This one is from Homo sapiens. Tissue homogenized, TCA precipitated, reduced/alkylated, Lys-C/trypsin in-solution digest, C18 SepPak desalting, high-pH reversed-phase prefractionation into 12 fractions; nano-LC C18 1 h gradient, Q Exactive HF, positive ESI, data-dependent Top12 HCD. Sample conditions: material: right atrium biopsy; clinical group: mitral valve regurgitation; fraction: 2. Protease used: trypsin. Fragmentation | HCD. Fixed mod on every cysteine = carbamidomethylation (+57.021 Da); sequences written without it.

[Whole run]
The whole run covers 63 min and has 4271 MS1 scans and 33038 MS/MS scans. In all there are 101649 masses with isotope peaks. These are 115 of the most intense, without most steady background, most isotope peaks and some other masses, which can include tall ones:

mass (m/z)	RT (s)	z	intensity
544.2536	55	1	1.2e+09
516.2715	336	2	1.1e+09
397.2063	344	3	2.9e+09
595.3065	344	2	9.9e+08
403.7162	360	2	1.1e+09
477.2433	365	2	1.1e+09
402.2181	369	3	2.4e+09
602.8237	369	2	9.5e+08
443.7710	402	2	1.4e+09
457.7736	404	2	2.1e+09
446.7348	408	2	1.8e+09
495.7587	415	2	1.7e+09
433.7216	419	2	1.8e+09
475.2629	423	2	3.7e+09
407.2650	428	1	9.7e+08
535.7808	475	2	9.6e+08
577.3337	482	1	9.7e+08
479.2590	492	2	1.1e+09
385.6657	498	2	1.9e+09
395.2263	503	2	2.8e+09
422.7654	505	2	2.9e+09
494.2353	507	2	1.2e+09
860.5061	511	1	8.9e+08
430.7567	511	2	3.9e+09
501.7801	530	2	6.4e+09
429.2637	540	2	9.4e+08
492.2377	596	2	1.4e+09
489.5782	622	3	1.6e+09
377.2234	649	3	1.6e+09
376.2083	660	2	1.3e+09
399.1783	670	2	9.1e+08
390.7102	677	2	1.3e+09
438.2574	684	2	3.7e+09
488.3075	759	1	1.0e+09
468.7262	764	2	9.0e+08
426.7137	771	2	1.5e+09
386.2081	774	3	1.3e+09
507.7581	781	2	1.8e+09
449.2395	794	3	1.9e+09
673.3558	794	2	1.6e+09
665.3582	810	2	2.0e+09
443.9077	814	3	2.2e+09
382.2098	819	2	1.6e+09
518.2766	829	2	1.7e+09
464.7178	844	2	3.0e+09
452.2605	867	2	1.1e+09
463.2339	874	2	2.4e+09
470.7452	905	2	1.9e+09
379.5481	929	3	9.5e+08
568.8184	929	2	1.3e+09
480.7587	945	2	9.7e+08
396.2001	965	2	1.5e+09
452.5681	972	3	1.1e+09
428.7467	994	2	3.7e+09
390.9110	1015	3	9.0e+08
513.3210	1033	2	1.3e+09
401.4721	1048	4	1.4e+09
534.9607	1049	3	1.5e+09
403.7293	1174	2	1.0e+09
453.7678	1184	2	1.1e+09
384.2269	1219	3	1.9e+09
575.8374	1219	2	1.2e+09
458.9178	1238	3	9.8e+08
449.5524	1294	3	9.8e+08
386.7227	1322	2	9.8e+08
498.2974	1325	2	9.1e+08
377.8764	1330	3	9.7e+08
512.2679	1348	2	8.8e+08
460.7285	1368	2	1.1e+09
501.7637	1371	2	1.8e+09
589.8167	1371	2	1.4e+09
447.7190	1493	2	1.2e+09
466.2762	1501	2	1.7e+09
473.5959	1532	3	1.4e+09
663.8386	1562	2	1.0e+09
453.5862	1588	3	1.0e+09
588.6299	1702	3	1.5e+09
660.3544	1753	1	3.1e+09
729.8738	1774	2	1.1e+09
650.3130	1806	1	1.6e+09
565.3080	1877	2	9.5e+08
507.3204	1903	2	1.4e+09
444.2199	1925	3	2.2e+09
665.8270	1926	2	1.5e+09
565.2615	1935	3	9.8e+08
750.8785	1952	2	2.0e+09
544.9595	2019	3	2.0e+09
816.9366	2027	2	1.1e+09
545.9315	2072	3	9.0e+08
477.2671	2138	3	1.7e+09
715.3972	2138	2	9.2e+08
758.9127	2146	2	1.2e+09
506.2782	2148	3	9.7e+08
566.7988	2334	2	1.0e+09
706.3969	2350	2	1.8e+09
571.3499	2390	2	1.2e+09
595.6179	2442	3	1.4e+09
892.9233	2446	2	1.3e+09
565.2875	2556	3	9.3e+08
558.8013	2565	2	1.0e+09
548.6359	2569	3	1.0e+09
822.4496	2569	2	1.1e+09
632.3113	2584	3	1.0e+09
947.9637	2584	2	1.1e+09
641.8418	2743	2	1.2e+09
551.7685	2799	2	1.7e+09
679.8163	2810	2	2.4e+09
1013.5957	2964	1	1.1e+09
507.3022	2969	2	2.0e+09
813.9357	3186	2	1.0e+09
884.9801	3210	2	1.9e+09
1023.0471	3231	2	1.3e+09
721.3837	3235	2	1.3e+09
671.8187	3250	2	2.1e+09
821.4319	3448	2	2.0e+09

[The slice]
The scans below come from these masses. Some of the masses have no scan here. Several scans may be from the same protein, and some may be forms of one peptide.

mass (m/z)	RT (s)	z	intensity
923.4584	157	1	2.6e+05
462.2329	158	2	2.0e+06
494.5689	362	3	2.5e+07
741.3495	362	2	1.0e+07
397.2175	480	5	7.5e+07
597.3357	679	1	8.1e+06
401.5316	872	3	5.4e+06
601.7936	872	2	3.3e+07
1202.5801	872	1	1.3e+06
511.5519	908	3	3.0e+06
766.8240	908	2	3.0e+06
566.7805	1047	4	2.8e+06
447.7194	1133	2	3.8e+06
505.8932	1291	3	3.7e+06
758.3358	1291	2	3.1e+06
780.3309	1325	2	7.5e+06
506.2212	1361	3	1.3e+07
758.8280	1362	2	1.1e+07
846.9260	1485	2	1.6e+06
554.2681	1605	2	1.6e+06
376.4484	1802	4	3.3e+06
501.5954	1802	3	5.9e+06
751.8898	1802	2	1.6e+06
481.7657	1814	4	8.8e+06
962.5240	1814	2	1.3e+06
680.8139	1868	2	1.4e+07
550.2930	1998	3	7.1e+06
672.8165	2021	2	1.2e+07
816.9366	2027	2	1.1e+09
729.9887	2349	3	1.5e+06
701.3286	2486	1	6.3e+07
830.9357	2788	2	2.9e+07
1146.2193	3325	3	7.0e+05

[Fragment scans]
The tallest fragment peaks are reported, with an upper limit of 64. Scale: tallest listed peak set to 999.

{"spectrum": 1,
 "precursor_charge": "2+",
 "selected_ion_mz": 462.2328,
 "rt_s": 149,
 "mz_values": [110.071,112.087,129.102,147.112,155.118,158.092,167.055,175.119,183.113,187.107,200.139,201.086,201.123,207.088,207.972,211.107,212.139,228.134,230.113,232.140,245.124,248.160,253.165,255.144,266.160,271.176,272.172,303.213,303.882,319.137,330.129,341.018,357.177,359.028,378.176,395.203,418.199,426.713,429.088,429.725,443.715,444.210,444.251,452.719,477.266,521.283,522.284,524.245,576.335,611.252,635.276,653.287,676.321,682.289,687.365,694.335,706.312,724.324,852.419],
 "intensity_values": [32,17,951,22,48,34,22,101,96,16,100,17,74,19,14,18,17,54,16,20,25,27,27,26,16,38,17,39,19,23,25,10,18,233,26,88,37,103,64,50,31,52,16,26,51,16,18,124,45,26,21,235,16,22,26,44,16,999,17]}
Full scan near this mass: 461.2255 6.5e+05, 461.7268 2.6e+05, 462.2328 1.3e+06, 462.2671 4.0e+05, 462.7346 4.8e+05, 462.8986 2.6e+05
Best hit: AKAEEYGR (prob. 99%)
Marked peaks: {"112.087": "immonium R-NH3", "158.092": "y1-NH3", "175.119": "y1", "183.113": "b2-NH3", "200.139": "b2", "201.086": "int AE", "232.140": "y2", "253.165": "b3-H2O", "271.176": "b3", "330.129": "int AEE", "378.176": "y3-NH3", "395.203": "y3", "418.199": "y7-NH3²⁺", "426.713": "y7²⁺", "524.245": "y4", "635.276": "y5-H2O", "653.287": "y5", "706.312": "y6-H2O", "724.324": "y6", "852.419": "y7"}
Likely co-fragmented peptide: SQHSGNAQVTQTK, 3+, precursor 462.56. Ions: y1 147.112, y2 248.160, y4 477.266, y5 576.335, b6 611.252, b7 682.289

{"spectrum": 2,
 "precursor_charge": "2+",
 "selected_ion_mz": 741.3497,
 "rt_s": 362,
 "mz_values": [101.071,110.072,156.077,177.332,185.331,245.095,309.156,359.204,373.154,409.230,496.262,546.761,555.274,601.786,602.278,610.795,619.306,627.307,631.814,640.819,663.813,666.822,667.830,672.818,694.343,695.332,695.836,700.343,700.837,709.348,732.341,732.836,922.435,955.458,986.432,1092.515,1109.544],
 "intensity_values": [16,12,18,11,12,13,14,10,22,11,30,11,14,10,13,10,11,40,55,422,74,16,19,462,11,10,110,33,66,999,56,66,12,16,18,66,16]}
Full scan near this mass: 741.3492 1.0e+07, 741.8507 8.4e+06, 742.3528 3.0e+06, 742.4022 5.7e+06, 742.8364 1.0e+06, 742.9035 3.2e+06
Best hit: M(+15.99)PQPSSGRESPRH (prob. 99%)
Marked peaks: {"101.071": "immonium Q", "110.072": "immonium H", "156.077": "y1", "245.095": "b2", "309.156": "b3-CH4SO", "373.154": "b3", "409.230": "y3", "496.262": "y4", "546.761": "y10-NH3²⁺", "555.274": "y10²⁺", "610.795": "y11-NH3²⁺", "619.306": "y11²⁺", "663.813": "b12²⁺", "667.830": "y12²⁺", "709.348": "prec-CH4SO²⁺", "732.341": "prec-H2O²⁺", "732.836": "prec-NH3²⁺", "922.435": "b9-CH4SO", "986.432": "b9", "1092.515": "y10-NH3", "1109.544": "y10"}

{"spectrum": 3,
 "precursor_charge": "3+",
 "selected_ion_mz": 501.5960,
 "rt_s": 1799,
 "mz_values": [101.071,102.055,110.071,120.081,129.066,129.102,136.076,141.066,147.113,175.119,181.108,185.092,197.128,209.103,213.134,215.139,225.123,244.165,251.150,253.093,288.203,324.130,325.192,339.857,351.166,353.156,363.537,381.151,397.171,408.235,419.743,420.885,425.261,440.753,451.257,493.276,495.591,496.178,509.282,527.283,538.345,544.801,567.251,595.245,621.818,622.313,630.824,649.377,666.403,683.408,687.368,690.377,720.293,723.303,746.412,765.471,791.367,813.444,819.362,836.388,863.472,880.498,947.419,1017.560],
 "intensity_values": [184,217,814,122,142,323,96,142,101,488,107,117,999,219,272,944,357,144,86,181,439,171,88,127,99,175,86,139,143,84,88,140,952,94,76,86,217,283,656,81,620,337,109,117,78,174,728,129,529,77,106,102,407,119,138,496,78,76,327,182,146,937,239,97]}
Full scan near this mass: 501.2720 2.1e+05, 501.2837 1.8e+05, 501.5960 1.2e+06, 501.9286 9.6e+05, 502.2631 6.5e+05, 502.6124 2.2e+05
Best hit: ELGDAHDVQIHLR (prob. 99%)
Marked peaks: {"101.071": "immonium Q", "102.055": "a1", "110.071": "immonium H", "175.119": "y1", "181.108": "int AH-CO", "209.103": "int AH", "213.134": "y3²⁺", "215.139": "a2", "225.123": "b2-H2O", "251.150": "int IH", "253.093": "int HD", "288.203": "y2", "324.130": "int DAH", "325.192": "y5-NH3²⁺", "381.151": "int GDAH", "397.171": "b4-H2O", "408.235": "y3-NH3", "420.885": "y11³⁺", "425.261": "y3", "440.753": "y7²⁺", "495.591": "prec-H2O³⁺", "509.282": "y8²⁺", "538.345": "y4", "544.801": "y9²⁺", "621.818": "y11-H2O²⁺", "622.313": "y11-NH3²⁺", "630.824": "y11²⁺", "649.377": "y5-NH3", "666.403": "y5", "687.368": "y12²⁺", "720.293": "b7-H2O", "765.471": "y6", "819.362": "b8-H2O", "863.472": "y7-NH3", "880.498": "y7", "947.419": "b9-H2O", "1017.560": "y8"}

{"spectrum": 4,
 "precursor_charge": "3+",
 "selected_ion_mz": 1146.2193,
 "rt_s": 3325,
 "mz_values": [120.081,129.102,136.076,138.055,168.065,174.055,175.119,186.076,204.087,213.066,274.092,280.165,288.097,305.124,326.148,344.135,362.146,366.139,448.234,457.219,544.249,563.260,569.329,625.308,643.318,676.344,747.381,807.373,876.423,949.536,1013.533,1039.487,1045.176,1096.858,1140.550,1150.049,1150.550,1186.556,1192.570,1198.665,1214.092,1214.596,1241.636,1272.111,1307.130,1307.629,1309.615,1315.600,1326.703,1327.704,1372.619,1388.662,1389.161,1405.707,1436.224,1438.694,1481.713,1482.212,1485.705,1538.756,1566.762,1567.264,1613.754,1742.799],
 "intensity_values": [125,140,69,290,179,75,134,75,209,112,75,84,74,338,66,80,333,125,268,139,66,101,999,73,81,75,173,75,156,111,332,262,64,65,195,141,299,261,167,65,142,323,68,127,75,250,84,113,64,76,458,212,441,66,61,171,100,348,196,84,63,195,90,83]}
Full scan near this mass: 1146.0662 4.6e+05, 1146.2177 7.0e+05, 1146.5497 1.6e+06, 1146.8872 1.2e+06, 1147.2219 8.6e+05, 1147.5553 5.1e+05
Best hit: NW(+3.99)GLSVYADKPETTKEQLGEFYEALDCLR (prob. 90%)
Marked peaks: {"120.081": "immonium F", "136.076": "immonium Y", "175.119": "y1", "288.097": "b2-NH3", "305.124": "b2", "344.135": "b3-H2O", "362.146": "b3", "448.234": "y3", "457.219": "b4-H2O", "544.249": "b5-H2O", "563.260": "y4", "643.318": "b6-H2O", "676.344": "y5", "747.381": "y6", "876.423": "y7", "1039.487": "y8", "1140.550": "prec-NH3³⁺", "1150.049": "y19²⁺", "1150.550": "y19²⁺+i", "1186.556": "y9", "1214.092": "y20²⁺", "1214.596": "y20²⁺+i", "1272.111": "b22-H2O²⁺", "1307.130": "y22²⁺", "1315.600": "y10", "1372.619": "y11", "1388.662": "y23²⁺", "1389.161": "y23²⁺+i", "1481.713": "y25²⁺", "1485.705": "y12", "1613.754": "y13", "1742.799": "y14"}

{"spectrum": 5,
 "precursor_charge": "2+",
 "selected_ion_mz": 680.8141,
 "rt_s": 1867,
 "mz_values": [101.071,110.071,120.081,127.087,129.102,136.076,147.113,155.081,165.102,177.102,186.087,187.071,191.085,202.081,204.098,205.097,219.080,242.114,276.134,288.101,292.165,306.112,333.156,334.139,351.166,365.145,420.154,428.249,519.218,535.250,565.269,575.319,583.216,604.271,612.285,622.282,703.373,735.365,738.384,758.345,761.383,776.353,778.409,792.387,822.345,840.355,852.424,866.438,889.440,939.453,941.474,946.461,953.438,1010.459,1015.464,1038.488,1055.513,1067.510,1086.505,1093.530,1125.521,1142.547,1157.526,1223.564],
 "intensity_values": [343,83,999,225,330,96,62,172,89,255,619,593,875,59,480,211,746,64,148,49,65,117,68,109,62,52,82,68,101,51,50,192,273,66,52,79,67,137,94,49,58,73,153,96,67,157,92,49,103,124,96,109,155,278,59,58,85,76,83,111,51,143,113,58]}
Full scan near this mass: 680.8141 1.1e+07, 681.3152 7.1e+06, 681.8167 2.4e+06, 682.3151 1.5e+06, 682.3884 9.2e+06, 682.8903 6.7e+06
Best hit: M(+15.99)ASNYKELGFQG (prob. 99%)
Marked peaks: {"101.071": "immonium Q", "120.081": "immonium F", "136.076": "immonium Y", "155.081": "b2-CH4SO", "177.102": "int GF-CO", "186.087": "y2-H2O", "187.071": "y2-NH3", "191.085": "a2", "202.081": "int SN", "204.098": "y2", "205.097": "int GF", "219.080": "b2", "242.114": "b3-CH4SO", "276.134": "int FQ", "288.101": "b3-H2O", "292.165": "int YK", "306.112": "b3", "333.156": "y3-H2O", "334.139": "y3-NH3", "351.166": "y3", "365.145": "int SNY", "420.154": "b4", "428.249": "int KELG", "519.218": "b5-CH4SO", "535.250": "int NYKE", "583.216": "b5", "761.383": "y7-NH3", "776.353": "b7-CH4SO", "778.409": "y7", "822.345": "b7-H2O", "840.355": "b7", "889.440": "b8-CH4SO", "941.474": "y8", "946.461": "b9-CH4SO", "953.438": "b8", "1010.459": "b9", "1038.488": "y9-NH3", "1055.513": "y9", "1093.530": "b10-CH4SO", "1125.521": "y10-NH3", "1142.547": "y10", "1157.526": "b10"}

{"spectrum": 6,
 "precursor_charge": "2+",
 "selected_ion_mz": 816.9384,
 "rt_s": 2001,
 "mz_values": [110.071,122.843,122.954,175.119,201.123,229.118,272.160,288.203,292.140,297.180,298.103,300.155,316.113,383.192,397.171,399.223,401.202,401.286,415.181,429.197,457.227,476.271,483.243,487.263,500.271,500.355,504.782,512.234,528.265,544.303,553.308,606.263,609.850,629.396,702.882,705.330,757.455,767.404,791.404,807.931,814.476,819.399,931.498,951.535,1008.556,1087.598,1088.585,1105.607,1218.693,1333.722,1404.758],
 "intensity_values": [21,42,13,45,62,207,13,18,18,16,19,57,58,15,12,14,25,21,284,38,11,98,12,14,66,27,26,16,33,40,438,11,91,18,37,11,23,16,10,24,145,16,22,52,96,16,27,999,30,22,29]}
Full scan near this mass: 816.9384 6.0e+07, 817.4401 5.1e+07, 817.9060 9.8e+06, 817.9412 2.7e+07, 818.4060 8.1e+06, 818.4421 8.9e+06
Best hit: VEADIPGHGQEVLIR (prob. 99%)
Marked peaks: {"110.071": "immonium H", "175.119": "y1", "201.123": "a2", "229.118": "b2", "272.160": "a3", "288.203": "y2", "292.140": "int PGH", "298.103": "int EAD-H2O", "300.155": "b3", "316.113": "int EAD", "383.192": "int DIPG", "397.171": "b4-H2O", "401.286": "y3", "415.181": "b4", "429.197": "int EADI", "476.271": "y8²⁺", "500.271": "a5", "500.355": "y4", "504.782": "y9²⁺", "528.265": "b5", "544.303": "y10-H2O²⁺", "553.308": "y10²⁺", "606.263": "int PGHGQE", "609.850": "y11²⁺", "629.396": "y5", "702.882": "y13²⁺", "757.455": "y6", "767.404": "y14²⁺", "791.404": "a8", "807.931": "prec-H2O²⁺", "814.476": "y7", "819.399": "b8", "951.535": "y8", "1008.556": "y9", "1087.598": "y10-H2O", "1088.585": "y10-NH3", "1105.607": "y10", "1218.693": "y11", "1333.722": "y12", "1404.758": "y13"}

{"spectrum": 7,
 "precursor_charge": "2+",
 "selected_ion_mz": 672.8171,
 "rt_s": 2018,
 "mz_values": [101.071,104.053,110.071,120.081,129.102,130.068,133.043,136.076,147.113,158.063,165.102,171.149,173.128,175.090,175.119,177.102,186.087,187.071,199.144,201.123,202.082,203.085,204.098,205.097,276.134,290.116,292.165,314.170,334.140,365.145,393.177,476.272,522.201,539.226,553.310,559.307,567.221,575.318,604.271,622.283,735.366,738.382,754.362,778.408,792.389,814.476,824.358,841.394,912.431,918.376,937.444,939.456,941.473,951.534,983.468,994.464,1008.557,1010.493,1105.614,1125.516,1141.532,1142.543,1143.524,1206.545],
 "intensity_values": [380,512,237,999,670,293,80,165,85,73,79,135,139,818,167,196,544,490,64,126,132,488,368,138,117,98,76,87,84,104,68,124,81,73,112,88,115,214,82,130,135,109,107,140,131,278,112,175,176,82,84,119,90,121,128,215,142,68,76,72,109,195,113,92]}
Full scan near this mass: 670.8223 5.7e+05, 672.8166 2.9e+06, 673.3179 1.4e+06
Relative to scan 5, the neutral mass is about 15.99 Da lighter. Shared peaks include that scan's y2, y7, y8 and y10. Moved by the same mass: that scan's b2 to 203.085, b3 to 290.116, b5 to 567.221, b7 to 824.358, b8 to 937.444.
Best hit: MASNYKELGFQG (prob. 99%)
Marked peaks: {"101.071": "immonium Q", "104.053": "immonium M", "120.081": "immonium F", "136.076": "immonium Y", "175.090": "a2", "177.102": "int GF-CO", "186.087": "y2-H2O", "187.071": "y2-NH3", "202.082": "int SN", "203.085": "b2", "204.098": "y2", "205.097": "int GF", "276.134": "int FQ", "290.116": "b3", "292.165": "int YK", "334.140": "y3-NH3", "365.145": "int SNY", "539.226": "a5", "567.221": "b5", "778.408": "y7", "824.358": "b7", "937.444": "b8", "941.473": "y8", "994.464": "b9", "1125.516": "y10-NH3", "1141.532": "b10", "1142.543": "y10"}

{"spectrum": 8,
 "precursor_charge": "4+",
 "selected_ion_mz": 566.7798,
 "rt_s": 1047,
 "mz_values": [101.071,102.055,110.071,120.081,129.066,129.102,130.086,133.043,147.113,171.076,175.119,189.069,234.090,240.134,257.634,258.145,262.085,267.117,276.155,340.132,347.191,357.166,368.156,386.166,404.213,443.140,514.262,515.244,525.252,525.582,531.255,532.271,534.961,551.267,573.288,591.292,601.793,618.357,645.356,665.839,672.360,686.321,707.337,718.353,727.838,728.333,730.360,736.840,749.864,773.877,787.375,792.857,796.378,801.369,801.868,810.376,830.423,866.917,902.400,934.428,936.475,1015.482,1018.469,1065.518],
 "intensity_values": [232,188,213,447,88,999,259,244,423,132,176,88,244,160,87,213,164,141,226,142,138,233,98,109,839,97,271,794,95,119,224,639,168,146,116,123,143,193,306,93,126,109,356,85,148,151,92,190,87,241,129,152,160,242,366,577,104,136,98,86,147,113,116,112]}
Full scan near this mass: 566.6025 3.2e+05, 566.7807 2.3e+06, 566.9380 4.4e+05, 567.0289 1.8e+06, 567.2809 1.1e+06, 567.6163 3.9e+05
Best hit: CTTNKLSEKHEGSFIQGAEK (prob. 99%)
Marked peaks: {"101.071": "immonium Q", "102.055": "immonium E", "110.071": "immonium H", "120.081": "immonium F", "129.066": "int GA", "129.102": "y1-H2O", "130.086": "y1-NH3", "133.043": "a1", "147.113": "y1", "234.090": "a2", "257.634": "y5-H2O²⁺", "258.145": "y2-H2O", "262.085": "b2", "276.155": "y2", "347.191": "y3", "386.166": "int QGAE", "404.213": "y4", "514.262": "y5-H2O", "515.244": "y5-NH3", "532.271": "y5", "591.292": "b10-H2O²⁺", "601.793": "y11²⁺", "645.356": "y6", "665.839": "y12²⁺", "718.353": "b6", "727.838": "b13-H2O²⁺", "728.333": "b13-NH3²⁺", "730.360": "y13²⁺", "736.840": "b13²⁺", "773.877": "y14²⁺", "787.375": "b7-H2O", "801.369": "b14-H2O²⁺", "801.868": "b14-NH3²⁺", "810.376": "b14²⁺", "830.423": "y15²⁺", "866.917": "b15²⁺", "934.428": "b8", "936.475": "y9", "1065.518": "y10"}

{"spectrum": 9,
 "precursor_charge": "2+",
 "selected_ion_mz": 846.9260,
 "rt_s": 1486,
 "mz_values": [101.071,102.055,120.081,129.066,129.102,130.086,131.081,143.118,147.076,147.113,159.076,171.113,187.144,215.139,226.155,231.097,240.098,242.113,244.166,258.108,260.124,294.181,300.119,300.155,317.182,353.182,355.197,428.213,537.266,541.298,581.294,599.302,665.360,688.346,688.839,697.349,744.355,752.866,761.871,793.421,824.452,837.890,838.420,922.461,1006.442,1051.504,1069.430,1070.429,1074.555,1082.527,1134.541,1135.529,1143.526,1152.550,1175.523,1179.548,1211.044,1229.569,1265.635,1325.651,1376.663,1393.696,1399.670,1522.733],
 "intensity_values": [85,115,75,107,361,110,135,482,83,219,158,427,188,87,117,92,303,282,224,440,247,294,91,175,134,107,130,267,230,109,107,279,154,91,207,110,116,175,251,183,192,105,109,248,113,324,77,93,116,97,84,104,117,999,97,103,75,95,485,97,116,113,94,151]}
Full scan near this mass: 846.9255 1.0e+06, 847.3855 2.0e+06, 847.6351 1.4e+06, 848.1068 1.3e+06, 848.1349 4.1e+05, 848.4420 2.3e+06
Best hit: no peptide assigned

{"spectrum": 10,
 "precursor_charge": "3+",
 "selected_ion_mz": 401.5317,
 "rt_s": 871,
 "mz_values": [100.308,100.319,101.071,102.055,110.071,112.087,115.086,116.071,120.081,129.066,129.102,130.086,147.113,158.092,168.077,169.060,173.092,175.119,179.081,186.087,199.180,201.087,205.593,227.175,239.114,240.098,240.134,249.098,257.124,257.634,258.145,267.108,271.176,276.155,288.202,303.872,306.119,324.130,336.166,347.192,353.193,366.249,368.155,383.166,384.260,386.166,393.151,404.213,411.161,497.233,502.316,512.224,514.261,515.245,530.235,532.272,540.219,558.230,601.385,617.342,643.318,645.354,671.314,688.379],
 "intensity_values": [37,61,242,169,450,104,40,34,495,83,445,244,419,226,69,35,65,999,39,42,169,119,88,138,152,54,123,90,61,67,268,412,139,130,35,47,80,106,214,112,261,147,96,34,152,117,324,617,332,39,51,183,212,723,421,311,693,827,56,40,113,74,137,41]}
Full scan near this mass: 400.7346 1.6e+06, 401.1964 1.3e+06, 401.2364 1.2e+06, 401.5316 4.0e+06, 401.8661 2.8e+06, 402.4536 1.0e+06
Relative to scan 8, the neutral mass is about 1061.52 Da lighter. Shared peaks include scan 8's y1, y2, y3, y4, y5 and y6.
Best hit: HEGSFIQGAEK (prob. 99%)
Marked peaks: {"101.071": "immonium Q", "102.055": "immonium E", "110.071": "immonium H", "120.081": "immonium F", "129.066": "int GA", "129.102": "y1-H2O", "130.086": "y1-NH3", "147.113": "y1", "158.092": "int QG-CO", "173.092": "int AE-CO", "186.087": "int QG", "201.087": "int AE", "239.114": "a2", "249.098": "b2-H2O", "257.124": "int QGA", "257.634": "y5-H2O²⁺", "258.145": "y2-H2O", "267.108": "b2", "276.155": "y2", "306.119": "b3-H2O", "324.130": "b3", "347.192": "y3", "383.166": "a4", "386.166": "int QGAE", "393.151": "b4-H2O", "404.213": "y4", "411.161": "b4", "514.261": "y5-H2O", "515.245": "y5-NH3", "530.235": "a5", "532.272": "y5", "540.219": "b5-H2O", "558.230": "b5", "643.318": "a6", "645.354": "y6", "671.314": "b6"}

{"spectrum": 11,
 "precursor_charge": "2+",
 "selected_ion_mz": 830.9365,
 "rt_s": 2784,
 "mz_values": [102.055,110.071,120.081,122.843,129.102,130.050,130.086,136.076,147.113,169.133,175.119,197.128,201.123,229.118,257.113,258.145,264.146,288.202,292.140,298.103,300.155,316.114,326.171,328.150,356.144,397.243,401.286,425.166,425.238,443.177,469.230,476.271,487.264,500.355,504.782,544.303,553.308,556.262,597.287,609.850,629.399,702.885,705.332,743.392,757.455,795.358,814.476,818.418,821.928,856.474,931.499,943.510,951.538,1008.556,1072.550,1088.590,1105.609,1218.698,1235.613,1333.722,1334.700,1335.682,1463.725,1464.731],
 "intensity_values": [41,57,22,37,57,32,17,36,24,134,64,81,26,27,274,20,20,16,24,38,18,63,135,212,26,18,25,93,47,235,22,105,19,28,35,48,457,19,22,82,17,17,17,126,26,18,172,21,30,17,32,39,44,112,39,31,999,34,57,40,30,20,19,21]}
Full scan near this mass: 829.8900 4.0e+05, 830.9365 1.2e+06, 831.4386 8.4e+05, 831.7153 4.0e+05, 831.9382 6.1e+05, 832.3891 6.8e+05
Compared with scan 6, this peptide measures about 28.00 Da heavier. Recurring here: that scan's y9, y9²⁺, y10, y10²⁺, y11, y11²⁺, y12 and y13²⁺. Shifted by that mass: scan 6's b2 to 257.113, b3 to 328.150, b4 to 443.177, b5 to 556.262.
Best hit: (+27.99)-VEADIPGHGQEVLIR (prob. 85%)
Marked peaks: {"102.055": "immonium E", "110.071": "immonium H", "175.119": "y1", "229.118": "a2", "257.113": "b2", "288.202": "y2", "292.140": "int PGH", "298.103": "int EAD-H2O", "300.155": "a3", "316.114": "int EAD", "326.171": "int DIP", "328.150": "b3", "401.286": "y3", "425.166": "b4-H2O", "443.177": "b4", "476.271": "y8²⁺", "500.355": "y4", "504.782": "y9²⁺", "544.303": "y10-H2O²⁺", "553.308": "y10²⁺", "556.262": "b5", "609.850": "y11²⁺", "629.399": "y5", "702.885": "y13²⁺", "757.455": "y6", "814.476": "y7", "821.928": "prec-H2O²⁺", "951.538": "y8", "1008.556": "y9", "1088.590": "y10-NH3", "1105.609": "y10", "1218.698": "y11", "1333.722": "y12"}

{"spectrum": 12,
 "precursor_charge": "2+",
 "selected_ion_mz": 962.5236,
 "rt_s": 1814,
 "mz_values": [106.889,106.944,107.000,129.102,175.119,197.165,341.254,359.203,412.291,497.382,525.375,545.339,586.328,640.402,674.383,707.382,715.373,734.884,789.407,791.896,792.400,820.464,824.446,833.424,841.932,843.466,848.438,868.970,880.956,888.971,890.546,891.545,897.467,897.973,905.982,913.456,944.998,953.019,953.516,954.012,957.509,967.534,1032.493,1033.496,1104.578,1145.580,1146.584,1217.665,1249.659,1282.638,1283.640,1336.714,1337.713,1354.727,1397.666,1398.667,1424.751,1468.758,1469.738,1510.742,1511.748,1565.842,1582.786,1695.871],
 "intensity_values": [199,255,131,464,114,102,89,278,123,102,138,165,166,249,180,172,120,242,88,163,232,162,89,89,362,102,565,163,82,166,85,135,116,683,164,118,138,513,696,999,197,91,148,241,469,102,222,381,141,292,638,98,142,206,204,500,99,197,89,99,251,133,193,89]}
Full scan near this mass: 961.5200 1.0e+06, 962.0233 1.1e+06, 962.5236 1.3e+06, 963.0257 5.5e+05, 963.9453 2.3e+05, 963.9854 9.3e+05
Best hit: IKVDNHLFNKENLPSR (prob. 99%)
Marked peaks: {"175.119": "y1", "341.254": "b3", "359.203": "y3", "586.328": "y5", "707.382": "b6", "715.373": "y6", "734.884": "y12²⁺", "792.400": "y13²⁺", "820.464": "b7", "833.424": "y14-NH3²⁺", "841.932": "y14²⁺", "843.466": "y7", "897.467": "y15-NH3²⁺", "905.982": "y15²⁺", "953.516": "prec-H2O²⁺", "954.012": "prec-NH3²⁺", "957.509": "y8", "967.534": "b8", "1104.578": "y9", "1217.665": "y10", "1336.714": "y11-H2O", "1337.713": "y11-H2O+i", "1354.727": "y11", "1468.758": "y12", "1565.842": "b13"}

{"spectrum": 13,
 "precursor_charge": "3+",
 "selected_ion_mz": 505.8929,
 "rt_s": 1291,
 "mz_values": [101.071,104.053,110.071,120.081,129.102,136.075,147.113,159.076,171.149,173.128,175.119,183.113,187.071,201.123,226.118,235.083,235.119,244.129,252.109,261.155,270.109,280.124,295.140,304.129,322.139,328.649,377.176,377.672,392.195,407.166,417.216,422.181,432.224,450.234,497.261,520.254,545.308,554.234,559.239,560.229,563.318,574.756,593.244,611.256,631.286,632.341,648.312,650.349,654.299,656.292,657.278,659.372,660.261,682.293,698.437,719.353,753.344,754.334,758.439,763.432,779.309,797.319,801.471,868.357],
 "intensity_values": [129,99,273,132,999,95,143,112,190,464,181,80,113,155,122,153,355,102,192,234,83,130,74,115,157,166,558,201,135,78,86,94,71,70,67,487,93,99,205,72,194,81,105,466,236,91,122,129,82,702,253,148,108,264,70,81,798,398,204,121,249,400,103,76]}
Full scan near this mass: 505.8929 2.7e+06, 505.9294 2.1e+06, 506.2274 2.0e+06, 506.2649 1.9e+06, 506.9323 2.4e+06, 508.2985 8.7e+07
Best hit: HPGDFGADAQGAMNK (prob. 99%)
Marked peaks: {"101.071": "immonium Q", "104.053": "immonium M", "110.071": "immonium H", "120.081": "immonium F", "129.102": "y1-H2O", "147.113": "y1", "235.119": "b2", "244.129": "y2-NH3", "261.155": "y2", "270.109": "int PGD", "392.195": "y3", "407.166": "b4", "520.254": "y5", "554.234": "b5", "593.244": "b6-H2O", "611.256": "b6", "631.286": "y6-NH3", "648.312": "y6", "654.299": "a7", "682.293": "b7", "719.353": "y7", "779.309": "b8-H2O", "797.319": "b8", "868.357": "b9"}

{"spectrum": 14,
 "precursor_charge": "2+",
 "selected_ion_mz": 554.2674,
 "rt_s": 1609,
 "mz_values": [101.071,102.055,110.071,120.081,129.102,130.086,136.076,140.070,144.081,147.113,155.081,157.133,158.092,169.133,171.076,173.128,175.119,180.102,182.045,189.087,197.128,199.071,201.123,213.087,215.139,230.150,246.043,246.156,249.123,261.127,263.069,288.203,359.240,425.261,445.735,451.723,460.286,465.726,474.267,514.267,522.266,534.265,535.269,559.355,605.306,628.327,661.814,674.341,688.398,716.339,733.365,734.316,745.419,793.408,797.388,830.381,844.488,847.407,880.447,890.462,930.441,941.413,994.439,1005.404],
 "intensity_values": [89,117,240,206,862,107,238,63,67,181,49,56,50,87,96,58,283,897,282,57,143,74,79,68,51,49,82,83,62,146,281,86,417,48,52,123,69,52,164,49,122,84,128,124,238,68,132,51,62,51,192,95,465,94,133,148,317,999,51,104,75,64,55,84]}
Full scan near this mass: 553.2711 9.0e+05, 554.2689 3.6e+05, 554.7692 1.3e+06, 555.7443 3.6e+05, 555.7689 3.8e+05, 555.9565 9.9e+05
Best hit: LM(+15.99)NQMN(+0.98)ARL (prob. 99%)
Marked peaks: {"101.071": "immonium Q", "197.128": "b2-CH4SO", "261.127": "b2", "288.203": "y2", "359.240": "y3", "474.267": "y4", "522.266": "prec-CH4SO²⁺", "605.306": "y5", "716.339": "y6-NH3", "733.365": "y6", "830.381": "y7-NH3", "847.407": "y7", "930.441": "y8-CH4SO", "994.439": "y8"}

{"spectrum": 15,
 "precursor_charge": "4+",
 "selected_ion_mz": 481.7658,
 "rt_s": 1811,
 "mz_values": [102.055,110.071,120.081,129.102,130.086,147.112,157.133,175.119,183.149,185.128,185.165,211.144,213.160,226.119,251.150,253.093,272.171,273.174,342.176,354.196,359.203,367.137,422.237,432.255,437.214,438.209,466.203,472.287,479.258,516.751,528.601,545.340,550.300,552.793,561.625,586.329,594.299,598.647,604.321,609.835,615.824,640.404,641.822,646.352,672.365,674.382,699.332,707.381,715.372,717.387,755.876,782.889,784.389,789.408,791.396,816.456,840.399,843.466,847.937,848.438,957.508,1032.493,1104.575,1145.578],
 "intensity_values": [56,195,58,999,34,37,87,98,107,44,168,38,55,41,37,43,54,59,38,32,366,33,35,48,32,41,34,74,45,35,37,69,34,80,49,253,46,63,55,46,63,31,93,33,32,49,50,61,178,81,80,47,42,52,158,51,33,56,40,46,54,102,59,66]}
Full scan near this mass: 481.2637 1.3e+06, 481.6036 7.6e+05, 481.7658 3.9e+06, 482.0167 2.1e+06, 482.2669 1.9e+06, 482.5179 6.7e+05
The same neutral mass as scan 12, in a different charge state and at about the same time. Shared peaks include scan 12's b6, y1, y3, y5, y6, y7, y8 and y9.
Best hit: IKVDNHLFNKENLPSR (prob. 99%)
Marked peaks: {"102.055": "immonium E", "110.071": "immonium H", "120.081": "immonium F", "175.119": "y1", "342.176": "y3-NH3", "354.196": "b6²⁺", "359.203": "y3", "367.137": "int DNH", "422.237": "y7²⁺", "466.203": "int VDNH", "472.287": "y4", "479.258": "y8²⁺", "528.601": "y13³⁺", "552.793": "y9²⁺", "561.625": "y14³⁺", "586.329": "y5", "604.321": "y15³⁺", "707.381": "b6", "715.372": "y6", "843.466": "y7", "957.508": "y8", "1104.575": "y9"}

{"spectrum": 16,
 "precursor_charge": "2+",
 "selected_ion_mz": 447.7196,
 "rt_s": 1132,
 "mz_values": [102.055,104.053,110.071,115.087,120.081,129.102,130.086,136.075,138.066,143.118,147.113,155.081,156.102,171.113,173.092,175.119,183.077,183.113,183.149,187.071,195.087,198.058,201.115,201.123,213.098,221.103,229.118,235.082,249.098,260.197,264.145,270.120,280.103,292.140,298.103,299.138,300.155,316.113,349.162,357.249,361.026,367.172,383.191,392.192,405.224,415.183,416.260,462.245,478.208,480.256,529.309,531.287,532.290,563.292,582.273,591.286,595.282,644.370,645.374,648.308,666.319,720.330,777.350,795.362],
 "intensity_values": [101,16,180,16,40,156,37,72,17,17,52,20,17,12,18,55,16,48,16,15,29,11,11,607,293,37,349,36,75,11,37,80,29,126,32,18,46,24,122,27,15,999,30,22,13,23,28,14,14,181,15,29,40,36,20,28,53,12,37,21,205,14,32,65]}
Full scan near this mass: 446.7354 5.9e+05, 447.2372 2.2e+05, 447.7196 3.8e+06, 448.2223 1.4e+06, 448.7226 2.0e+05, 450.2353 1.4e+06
Compared with scan 6, the neutral mass is about 738.44 Da lighter. The peaks in common include scan 6's b2, b3 and b4. Shifted by that mass: that scan's y8 to 213.098 (y2 here), y9 to 270.120 (y3 here), y10 to 367.172 (y4 here), y11 to 480.256 (y5 here), y12 to 595.282 (y6 here).
Best hit: VEADIPGHG (prob. 99%)
Marked peaks: {"102.055": "immonium E", "110.071": "immonium H", "155.081": "int PG", "187.071": "int AD", "195.087": "y2-H2O", "201.123": "a2", "213.098": "y2", "229.118": "b2", "270.120": "y3", "292.140": "int PGH", "298.103": "int EAD-H2O", "300.155": "b3", "316.113": "int EAD", "349.162": "y4-H2O", "367.172": "y4", "383.191": "int DIPG", "405.224": "int IPGH", "415.183": "b4", "480.256": "y5", "595.282": "y6", "648.308": "y7-H2O", "666.319": "y7", "777.350": "y8-H2O", "795.362": "y8"}

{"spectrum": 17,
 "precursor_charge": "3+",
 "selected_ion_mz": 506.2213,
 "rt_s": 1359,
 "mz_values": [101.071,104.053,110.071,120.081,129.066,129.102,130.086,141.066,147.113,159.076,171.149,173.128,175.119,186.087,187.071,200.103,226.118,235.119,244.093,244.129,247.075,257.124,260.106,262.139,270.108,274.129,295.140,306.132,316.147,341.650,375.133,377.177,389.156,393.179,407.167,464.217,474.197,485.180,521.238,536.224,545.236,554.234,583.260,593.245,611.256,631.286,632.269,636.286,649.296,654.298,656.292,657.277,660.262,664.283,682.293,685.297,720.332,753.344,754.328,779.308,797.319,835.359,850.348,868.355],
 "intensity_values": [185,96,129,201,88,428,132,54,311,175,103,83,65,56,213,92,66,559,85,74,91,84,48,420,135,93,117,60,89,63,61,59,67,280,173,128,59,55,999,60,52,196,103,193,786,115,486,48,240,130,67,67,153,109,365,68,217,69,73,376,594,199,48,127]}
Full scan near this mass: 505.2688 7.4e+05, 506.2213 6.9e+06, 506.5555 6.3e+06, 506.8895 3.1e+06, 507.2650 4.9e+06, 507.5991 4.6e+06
Against scan 13, this peptide measures about 0.99 Da heavier. Shared peaks include that scan's b2, b4, b5, b6, b7, b8, b9 and y1. Moved by the same mass: scan 13's y2 to 262.139, y3 to 393.179, y5 to 521.238, y6 to 649.296, y7 to 720.332.
Best hit: HPGDFGADAQGAMN(+0.98)K (prob. 99%)
Marked peaks: {"101.071": "immonium Q", "104.053": "immonium M", "110.071": "immonium H", "120.081": "immonium F", "129.066": "int GA", "129.102": "y1-H2O", "130.086": "y1-NH3", "147.113": "y1", "159.076": "int AD-CO", "186.087": "int QG", "187.071": "int AD", "200.103": "int AQ", "235.119": "b2", "244.093": "int GAD", "244.129": "y2-H2O", "247.075": "int MN(+0.98)", "257.124": "int AQG", "260.106": "int GAM", "262.139": "y2", "270.108": "int PGD", "274.129": "b3-H2O", "306.132": "b6²⁺", "341.650": "b7²⁺", "375.133": "int GAMN(+0.98)", "389.156": "b4-H2O", "393.179": "y3", "407.167": "b4", "464.217": "y4", "474.197": "int PGDFG", "521.238": "y5", "536.224": "b5-H2O", "545.236": "int PGDFGA", "554.234": "b5", "583.260": "a6", "593.245": "b6-H2O", "611.256": "b6", "632.269": "y6-NH3", "649.296": "y6", "654.298": "a7", "664.283": "b7-H2O", "682.293": "b7", "720.332": "y7", "779.308": "b8-H2O", "797.319": "b8", "835.359": "y8", "850.348": "b9-H2O", "868.355": "b9"}

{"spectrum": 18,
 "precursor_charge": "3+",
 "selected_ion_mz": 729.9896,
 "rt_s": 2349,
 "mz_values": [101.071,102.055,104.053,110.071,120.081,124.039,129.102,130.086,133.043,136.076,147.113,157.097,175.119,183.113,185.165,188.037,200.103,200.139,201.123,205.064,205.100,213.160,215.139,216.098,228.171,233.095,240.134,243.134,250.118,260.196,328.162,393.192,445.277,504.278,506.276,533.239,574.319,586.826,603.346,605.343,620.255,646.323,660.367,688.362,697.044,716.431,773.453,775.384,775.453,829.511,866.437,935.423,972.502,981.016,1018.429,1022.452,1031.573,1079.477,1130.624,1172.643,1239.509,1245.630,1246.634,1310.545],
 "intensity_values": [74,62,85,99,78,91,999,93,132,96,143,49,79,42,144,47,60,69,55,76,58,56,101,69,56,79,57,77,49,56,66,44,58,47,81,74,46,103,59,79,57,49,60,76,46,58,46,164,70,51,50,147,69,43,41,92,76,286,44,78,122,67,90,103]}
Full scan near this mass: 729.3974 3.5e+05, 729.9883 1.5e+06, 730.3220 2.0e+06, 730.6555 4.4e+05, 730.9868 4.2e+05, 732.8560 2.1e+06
Best hit: GM(+15.99)SQLITMACGSCSNENALK (prob. 99%)
Marked peaks: {"101.071": "immonium Q", "102.055": "immonium E", "104.053": "immonium M", "129.102": "y1-H2O", "130.086": "y1-NH3", "133.043": "immonium C(cam)", "147.113": "y1", "205.064": "b2", "260.196": "y2", "445.277": "y4", "533.239": "b5", "574.319": "y5", "620.255": "y11²⁺", "646.323": "b6", "688.362": "y6", "935.423": "y8", "1022.452": "y9", "1079.477": "y10", "1239.509": "y11", "1310.545": "y12"}
Likely co-fragmented peptide: VLDDGELLVQQTK, 2+, precursor 729.40. Ions: b2 213.160, y4 504.278, y5 603.346, y6 716.431, y7 829.511, y11 1245.630

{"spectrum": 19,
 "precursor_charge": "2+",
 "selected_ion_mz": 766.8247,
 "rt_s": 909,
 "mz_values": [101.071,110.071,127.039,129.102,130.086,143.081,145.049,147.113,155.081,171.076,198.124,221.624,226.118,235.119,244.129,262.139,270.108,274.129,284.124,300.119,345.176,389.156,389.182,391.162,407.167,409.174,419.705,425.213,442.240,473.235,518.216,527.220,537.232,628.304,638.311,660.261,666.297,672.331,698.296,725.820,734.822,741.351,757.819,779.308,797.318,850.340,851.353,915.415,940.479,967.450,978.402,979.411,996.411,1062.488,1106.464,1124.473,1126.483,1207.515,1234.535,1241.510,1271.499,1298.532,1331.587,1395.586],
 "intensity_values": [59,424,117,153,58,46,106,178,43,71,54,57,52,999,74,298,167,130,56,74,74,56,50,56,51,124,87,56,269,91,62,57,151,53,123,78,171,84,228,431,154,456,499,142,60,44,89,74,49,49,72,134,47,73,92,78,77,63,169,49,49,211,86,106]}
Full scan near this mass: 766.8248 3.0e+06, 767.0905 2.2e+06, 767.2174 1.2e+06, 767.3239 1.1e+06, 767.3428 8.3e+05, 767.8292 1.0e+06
Compared with scan 17, the neutral mass is about 15.99 Da heavier. Recurring here: scan 17's b2, b4, b8, y1 and y2. Moved by the same mass: scan 17's y3 to 409.174, y5 to 537.232, y8 to 851.353.
Best hit: HPGDFGADAQGAM(+15.99)N(+0.98)K (prob. 99%)
Marked peaks: {"101.071": "immonium Q", "110.071": "immonium H", "129.102": "y1-H2O", "130.086": "y1-NH3", "147.113": "y1", "155.081": "int PG", "235.119": "b2", "244.129": "y2-H2O", "262.139": "y2", "270.108": "int PGD", "274.129": "b3-H2O", "345.176": "y3-CH4SO", "389.156": "b4-H2O", "391.162": "y3-H2O", "407.167": "b4", "409.174": "y3", "473.235": "y5-CH4SO", "518.216": "b11-H2O²⁺", "527.220": "b11²⁺", "537.232": "y5", "666.297": "y14-CH4SO²⁺", "672.331": "y7-CH4SO", "698.296": "y14²⁺", "734.822": "prec-CH4SO²⁺", "757.819": "prec-H2O²⁺", "779.308": "b8-H2O", "797.318": "b8", "850.340": "b9-H2O", "851.353": "y8", "915.415": "y10-CH4SO", "978.402": "b10-H2O", "979.411": "y10", "996.411": "b10", "1062.488": "y11-CH4SO", "1106.464": "b12-H2O", "1124.473": "b12", "1126.483": "y11", "1207.515": "b13-CH4SO", "1234.535": "y13-CH4SO", "1241.510": "y12", "1271.499": "b13", "1298.532": "y13", "1331.587": "y14-CH4SO", "1395.586": "y14"}

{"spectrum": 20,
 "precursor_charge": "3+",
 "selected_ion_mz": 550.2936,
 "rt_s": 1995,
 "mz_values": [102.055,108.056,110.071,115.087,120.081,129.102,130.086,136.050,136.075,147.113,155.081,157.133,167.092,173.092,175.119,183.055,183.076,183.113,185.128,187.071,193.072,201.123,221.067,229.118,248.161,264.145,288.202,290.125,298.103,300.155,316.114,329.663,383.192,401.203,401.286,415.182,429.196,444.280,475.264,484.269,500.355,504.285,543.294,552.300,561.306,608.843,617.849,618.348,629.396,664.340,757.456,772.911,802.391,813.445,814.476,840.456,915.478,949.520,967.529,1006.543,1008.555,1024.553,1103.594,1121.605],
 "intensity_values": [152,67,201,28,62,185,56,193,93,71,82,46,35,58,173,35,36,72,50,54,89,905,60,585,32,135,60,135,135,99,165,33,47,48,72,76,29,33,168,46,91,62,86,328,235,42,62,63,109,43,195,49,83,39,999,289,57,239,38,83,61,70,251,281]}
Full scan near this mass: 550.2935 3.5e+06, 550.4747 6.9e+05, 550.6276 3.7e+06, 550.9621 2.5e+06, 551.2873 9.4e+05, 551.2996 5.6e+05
Compared with scan 6, this peptide measures about 16.00 Da heavier. The peaks in common include that scan's b4, y1, y2, y3, y4, y5, y6 and y7. Shifted by that mass, divided by the ion's charge: scan 6's y8 to 967.529, y8²⁺ to 484.269, y9 to 1024.553, y10 to 1121.605, y10²⁺ to 561.306.
Best hit: VEADIPGH(+15.99)GQEVLIR (prob. 80%); VEADIP(+15.99)GHGQEVLIR (prob. 10%)
The peaks do not settle the modification site.
Marked peaks (first sequence): {"102.055": "immonium E", "110.071": "immonium H", "155.081": "int PG", "175.119": "y1", "187.071": "int AD", "201.123": "a2", "229.118": "b2", "288.202": "y2", "298.103": "int EAD-H2O", "300.155": "b3", "316.114": "int EAD", "383.192": "int DIPG", "401.286": "y3", "415.182": "b4", "429.196": "int EADI", "475.264": "y8-H2O²⁺", "484.269": "y8²⁺", "500.355": "y4", "552.300": "y10-H2O²⁺", "561.306": "y10²⁺", "608.843": "y11-H2O²⁺", "617.849": "y11²⁺", "618.348": "y11²⁺+i", "629.396": "y5", "757.456": "y6", "814.476": "y7", "949.520": "y8-H2O", "967.529": "y8", "1006.543": "y9-H2O", "1024.553": "y9", "1103.594": "y10-H2O", "1121.605": "y10"}

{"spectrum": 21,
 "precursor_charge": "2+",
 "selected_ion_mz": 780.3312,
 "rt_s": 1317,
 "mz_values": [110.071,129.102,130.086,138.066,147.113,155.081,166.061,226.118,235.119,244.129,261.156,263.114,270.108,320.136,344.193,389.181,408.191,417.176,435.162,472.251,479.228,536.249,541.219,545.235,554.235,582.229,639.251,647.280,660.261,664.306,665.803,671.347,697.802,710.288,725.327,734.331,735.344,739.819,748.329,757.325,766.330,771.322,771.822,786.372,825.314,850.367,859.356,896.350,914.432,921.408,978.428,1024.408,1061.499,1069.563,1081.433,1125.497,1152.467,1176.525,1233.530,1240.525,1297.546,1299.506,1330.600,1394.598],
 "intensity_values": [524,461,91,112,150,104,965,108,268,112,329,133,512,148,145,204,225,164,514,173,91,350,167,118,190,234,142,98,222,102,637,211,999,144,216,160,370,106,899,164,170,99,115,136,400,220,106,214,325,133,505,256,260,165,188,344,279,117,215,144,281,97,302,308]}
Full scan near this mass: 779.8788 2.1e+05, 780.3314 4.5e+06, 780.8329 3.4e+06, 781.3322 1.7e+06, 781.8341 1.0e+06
Best hit: (+27.99)-HPGDFGADAQGAM(+15.99)NK (prob. 85%)
Marked peaks: {"110.071": "immonium H", "129.102": "y1-H2O", "130.086": "y1-NH3", "138.066": "a1", "147.113": "y1", "155.081": "int PG", "166.061": "b1", "235.119": "a2", "244.129": "y2-NH3", "261.156": "y2", "263.114": "b2", "270.108": "int PGD", "320.136": "b3", "344.193": "y3-CH4SO", "408.191": "y3", "417.176": "y8-NH3²⁺", "435.162": "b4", "472.251": "y5-CH4SO", "479.228": "y4", "536.249": "y5", "541.219": "b11²⁺", "545.235": "int PGDFGA", "554.235": "a5", "582.229": "b5", "639.251": "b6", "647.280": "y6-NH3", "664.306": "y6", "665.803": "y14-CH4SO²⁺", "671.347": "y7-CH4SO", "697.802": "y14²⁺", "710.288": "b7", "735.344": "y7", "748.329": "prec-CH4SO²⁺", "771.322": "prec-H2O²⁺", "771.822": "prec-NH3²⁺", "786.372": "y8-CH4SO", "825.314": "b8", "850.367": "y8", "896.350": "b9", "914.432": "y10-CH4SO", "921.408": "y9", "978.428": "y10", "1024.408": "b10", "1061.499": "y11-CH4SO", "1081.433": "b11", "1125.497": "y11", "1152.467": "b12", "1176.525": "y12-CH4SO", "1240.525": "y12", "1297.546": "y13", "1299.506": "b13", "1330.600": "y14-CH4SO", "1394.598": "y14"}

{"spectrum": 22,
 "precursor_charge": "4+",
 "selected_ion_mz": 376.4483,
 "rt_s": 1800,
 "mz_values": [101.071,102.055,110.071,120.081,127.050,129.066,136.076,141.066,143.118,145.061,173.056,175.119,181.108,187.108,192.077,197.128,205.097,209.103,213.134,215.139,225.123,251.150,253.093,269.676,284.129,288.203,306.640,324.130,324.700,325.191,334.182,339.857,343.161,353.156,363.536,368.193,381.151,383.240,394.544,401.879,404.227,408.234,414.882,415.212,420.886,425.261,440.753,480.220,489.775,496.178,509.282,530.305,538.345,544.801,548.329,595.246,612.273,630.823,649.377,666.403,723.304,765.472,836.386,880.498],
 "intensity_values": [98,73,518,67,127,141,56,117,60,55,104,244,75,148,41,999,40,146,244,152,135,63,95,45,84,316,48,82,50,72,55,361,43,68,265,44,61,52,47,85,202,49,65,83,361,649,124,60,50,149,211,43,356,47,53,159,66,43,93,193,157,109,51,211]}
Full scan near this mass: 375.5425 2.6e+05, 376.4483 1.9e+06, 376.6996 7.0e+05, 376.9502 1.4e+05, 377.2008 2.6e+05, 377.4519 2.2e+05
The same neutral mass as scan 3, in a different charge state and at about the same time. The peaks in common include that scan's y5, y6, y7, y7²⁺, y8²⁺, y9²⁺, y11²⁺ and y11³⁺.
Best hit: ELGDAHDVQIHLR (prob. 99%)
Marked peaks: {"101.071": "immonium Q", "102.055": "a1", "110.071": "immonium H", "145.061": "int GD-CO", "173.056": "int GD", "175.119": "y1", "181.108": "int AH-CO", "209.103": "int AH", "213.134": "y3²⁺", "215.139": "a2", "225.123": "b2-H2O", "251.150": "int IH", "253.093": "int HD", "269.676": "y4²⁺", "288.203": "y2", "324.130": "int DAH", "325.191": "y5-NH3²⁺", "339.857": "y8³⁺", "343.161": "int DVQ", "363.536": "y9³⁺", "381.151": "int GDAH", "383.240": "y6²⁺", "401.879": "y10³⁺", "408.234": "y3-NH3", "420.886": "y11³⁺", "425.261": "y3", "440.753": "y7²⁺", "480.220": "int HDVQ", "509.282": "y8²⁺", "538.345": "y4", "544.801": "y9²⁺", "630.823": "y11²⁺", "649.377": "y5-NH3", "666.403": "y5", "765.472": "y6", "880.498": "y7"}

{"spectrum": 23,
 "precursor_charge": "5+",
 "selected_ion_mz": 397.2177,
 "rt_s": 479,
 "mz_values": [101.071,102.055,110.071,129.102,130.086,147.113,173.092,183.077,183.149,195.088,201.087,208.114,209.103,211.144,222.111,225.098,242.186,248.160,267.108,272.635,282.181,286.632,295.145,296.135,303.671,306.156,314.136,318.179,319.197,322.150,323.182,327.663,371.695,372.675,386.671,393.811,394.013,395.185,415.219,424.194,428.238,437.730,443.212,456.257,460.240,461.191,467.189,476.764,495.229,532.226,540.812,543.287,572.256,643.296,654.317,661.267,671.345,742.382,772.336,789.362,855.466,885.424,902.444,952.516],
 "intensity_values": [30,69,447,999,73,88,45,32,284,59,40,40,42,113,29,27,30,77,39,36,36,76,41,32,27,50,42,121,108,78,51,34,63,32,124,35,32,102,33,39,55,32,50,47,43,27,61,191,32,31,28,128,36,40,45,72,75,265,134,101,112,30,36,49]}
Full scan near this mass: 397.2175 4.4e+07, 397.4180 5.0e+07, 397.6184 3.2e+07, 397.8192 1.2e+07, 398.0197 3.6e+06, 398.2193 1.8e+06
Best hit: KGHHEAEIKPLAQSHATK (prob. 55%); KGHHEAELKPLAQSHATK (prob. 40%)
The I/L forms fit the peaks equally well.
Marked peaks (first sequence): {"101.071": "immonium Q", "102.055": "immonium E", "110.071": "immonium H", "129.102": "y1-H2O", "130.086": "y1-NH3", "147.113": "y1", "173.092": "int AT", "183.077": "int EA-H2O", "183.149": "int PL-CO", "195.088": "int GH", "201.087": "int EA", "209.103": "int HA", "211.144": "int PL", "222.111": "b4-NH3²⁺", "225.098": "int SH", "242.186": "int IK", "248.160": "y2", "267.108": "int HE", "282.181": "int PLA", "286.632": "b5-NH3²⁺", "295.145": "b5²⁺", "296.135": "int SHA", "306.156": "b3-NH3", "318.179": "y9³⁺", "319.197": "y3", "322.150": "b6-NH3²⁺", "323.182": "b3", "327.663": "y6-NH3²⁺", "371.695": "y7²⁺", "386.671": "b7-NH3²⁺", "393.811": "prec-NH3⁵⁺", "394.013": "prec-NH3⁵⁺+i", "395.185": "b7²⁺", "424.194": "int AQSH", "428.238": "y8²⁺", "443.212": "b4-NH3", "456.257": "y4", "460.240": "b4", "461.191": "int GHHE", "467.189": "int HEAE", "476.764": "y9²⁺", "540.812": "y10²⁺", "543.287": "y5", "572.256": "b5-NH3", "643.296": "b6-NH3", "654.317": "y6-NH3", "671.345": "y6", "742.382": "y7", "772.336": "b7-NH3", "789.362": "b7", "855.466": "y8", "885.424": "b8-NH3", "902.444": "b8", "952.516": "y9"}

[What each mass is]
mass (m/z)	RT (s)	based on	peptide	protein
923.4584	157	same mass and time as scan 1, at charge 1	AKAEEYGR	CCDC141
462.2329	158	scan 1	AKAEEYGR	CCDC141
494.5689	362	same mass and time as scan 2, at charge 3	M(+15.99)PQPSSGRESPRH	NDUFV3 (or a close relative)
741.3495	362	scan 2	M(+15.99)PQPSSGRESPRH	NDUFV3 (or a close relative)
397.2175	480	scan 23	KGHHEAEIKPLAQSHATK (I or L uncertain)	MB
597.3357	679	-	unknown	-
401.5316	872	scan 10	HEGSFIQGAEK	C6
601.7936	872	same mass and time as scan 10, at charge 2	HEGSFIQGAEK	C6
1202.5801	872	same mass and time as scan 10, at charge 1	HEGSFIQGAEK	C6
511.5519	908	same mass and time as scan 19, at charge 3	HPGDFGADAQGAM(+15.99)N(+0.98)K	MB
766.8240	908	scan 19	HPGDFGADAQGAM(+15.99)N(+0.98)K	MB
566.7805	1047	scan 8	CTTNKLSEKHEGSFIQGAEK	C6
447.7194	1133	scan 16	VEADIPGHG	MB
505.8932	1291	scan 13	HPGDFGADAQGAMNK	MB
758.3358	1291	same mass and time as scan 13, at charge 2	HPGDFGADAQGAMNK	MB
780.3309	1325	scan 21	(+27.99)-HPGDFGADAQGAM(+15.99)NK	MB
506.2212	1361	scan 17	HPGDFGADAQGAMN(+0.98)K	MB
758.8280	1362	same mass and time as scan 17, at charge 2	HPGDFGADAQGAMN(+0.98)K	MB
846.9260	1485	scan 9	unknown	-
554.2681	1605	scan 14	LM(+15.99)NQMN(+0.98)ARL	HSDL2
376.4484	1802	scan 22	ELGDAHDVQIHLR	CCDC141
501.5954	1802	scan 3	ELGDAHDVQIHLR	CCDC141
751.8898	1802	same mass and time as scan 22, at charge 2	ELGDAHDVQIHLR	CCDC141
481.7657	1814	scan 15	IKVDNHLFNKENLPSR	PIP4K2B
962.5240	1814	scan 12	IKVDNHLFNKENLPSR	PIP4K2B
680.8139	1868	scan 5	M(+15.99)ASNYKELGFQG	MB
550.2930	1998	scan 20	VEADIPGH(+15.99)GQEVLIR (site uncertain)	MB
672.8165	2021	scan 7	MASNYKELGFQG	MB
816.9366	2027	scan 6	VEADIPGHGQEVLIR	MB
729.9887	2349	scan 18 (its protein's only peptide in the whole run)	GM(+15.99)SQLITMACGSCSNENALK	ABAT (rests on one peptide)
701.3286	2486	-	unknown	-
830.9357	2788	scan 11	(+27.99)-VEADIPGHGQEVLIR	MB
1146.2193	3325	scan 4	NW(+3.99)GLSVYADKPETTKEQLGEFYEALDCLR	ORM1

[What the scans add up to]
- Scans 1, 3 and 22: 2 peptides of Coiled-coil domain-containing protein 141 (CCDC141, Q6ZP82). These scans cover residues 816-828 and 884-891 of its 1530 residues.
- Scans 5, 6, 7, 11, 13, 16, 17, 19, 20, 21 and 23: 5 peptides of Myoglobin (MB, P02144). These scans cover residues 18-32, 80-97, 120-134 and 143-154 of its 154 residues.
- Scans 8 and 10: 2 peptides of Complement component C6 (C6, P13671). These scans cover residues 420-439 of its 934 residues.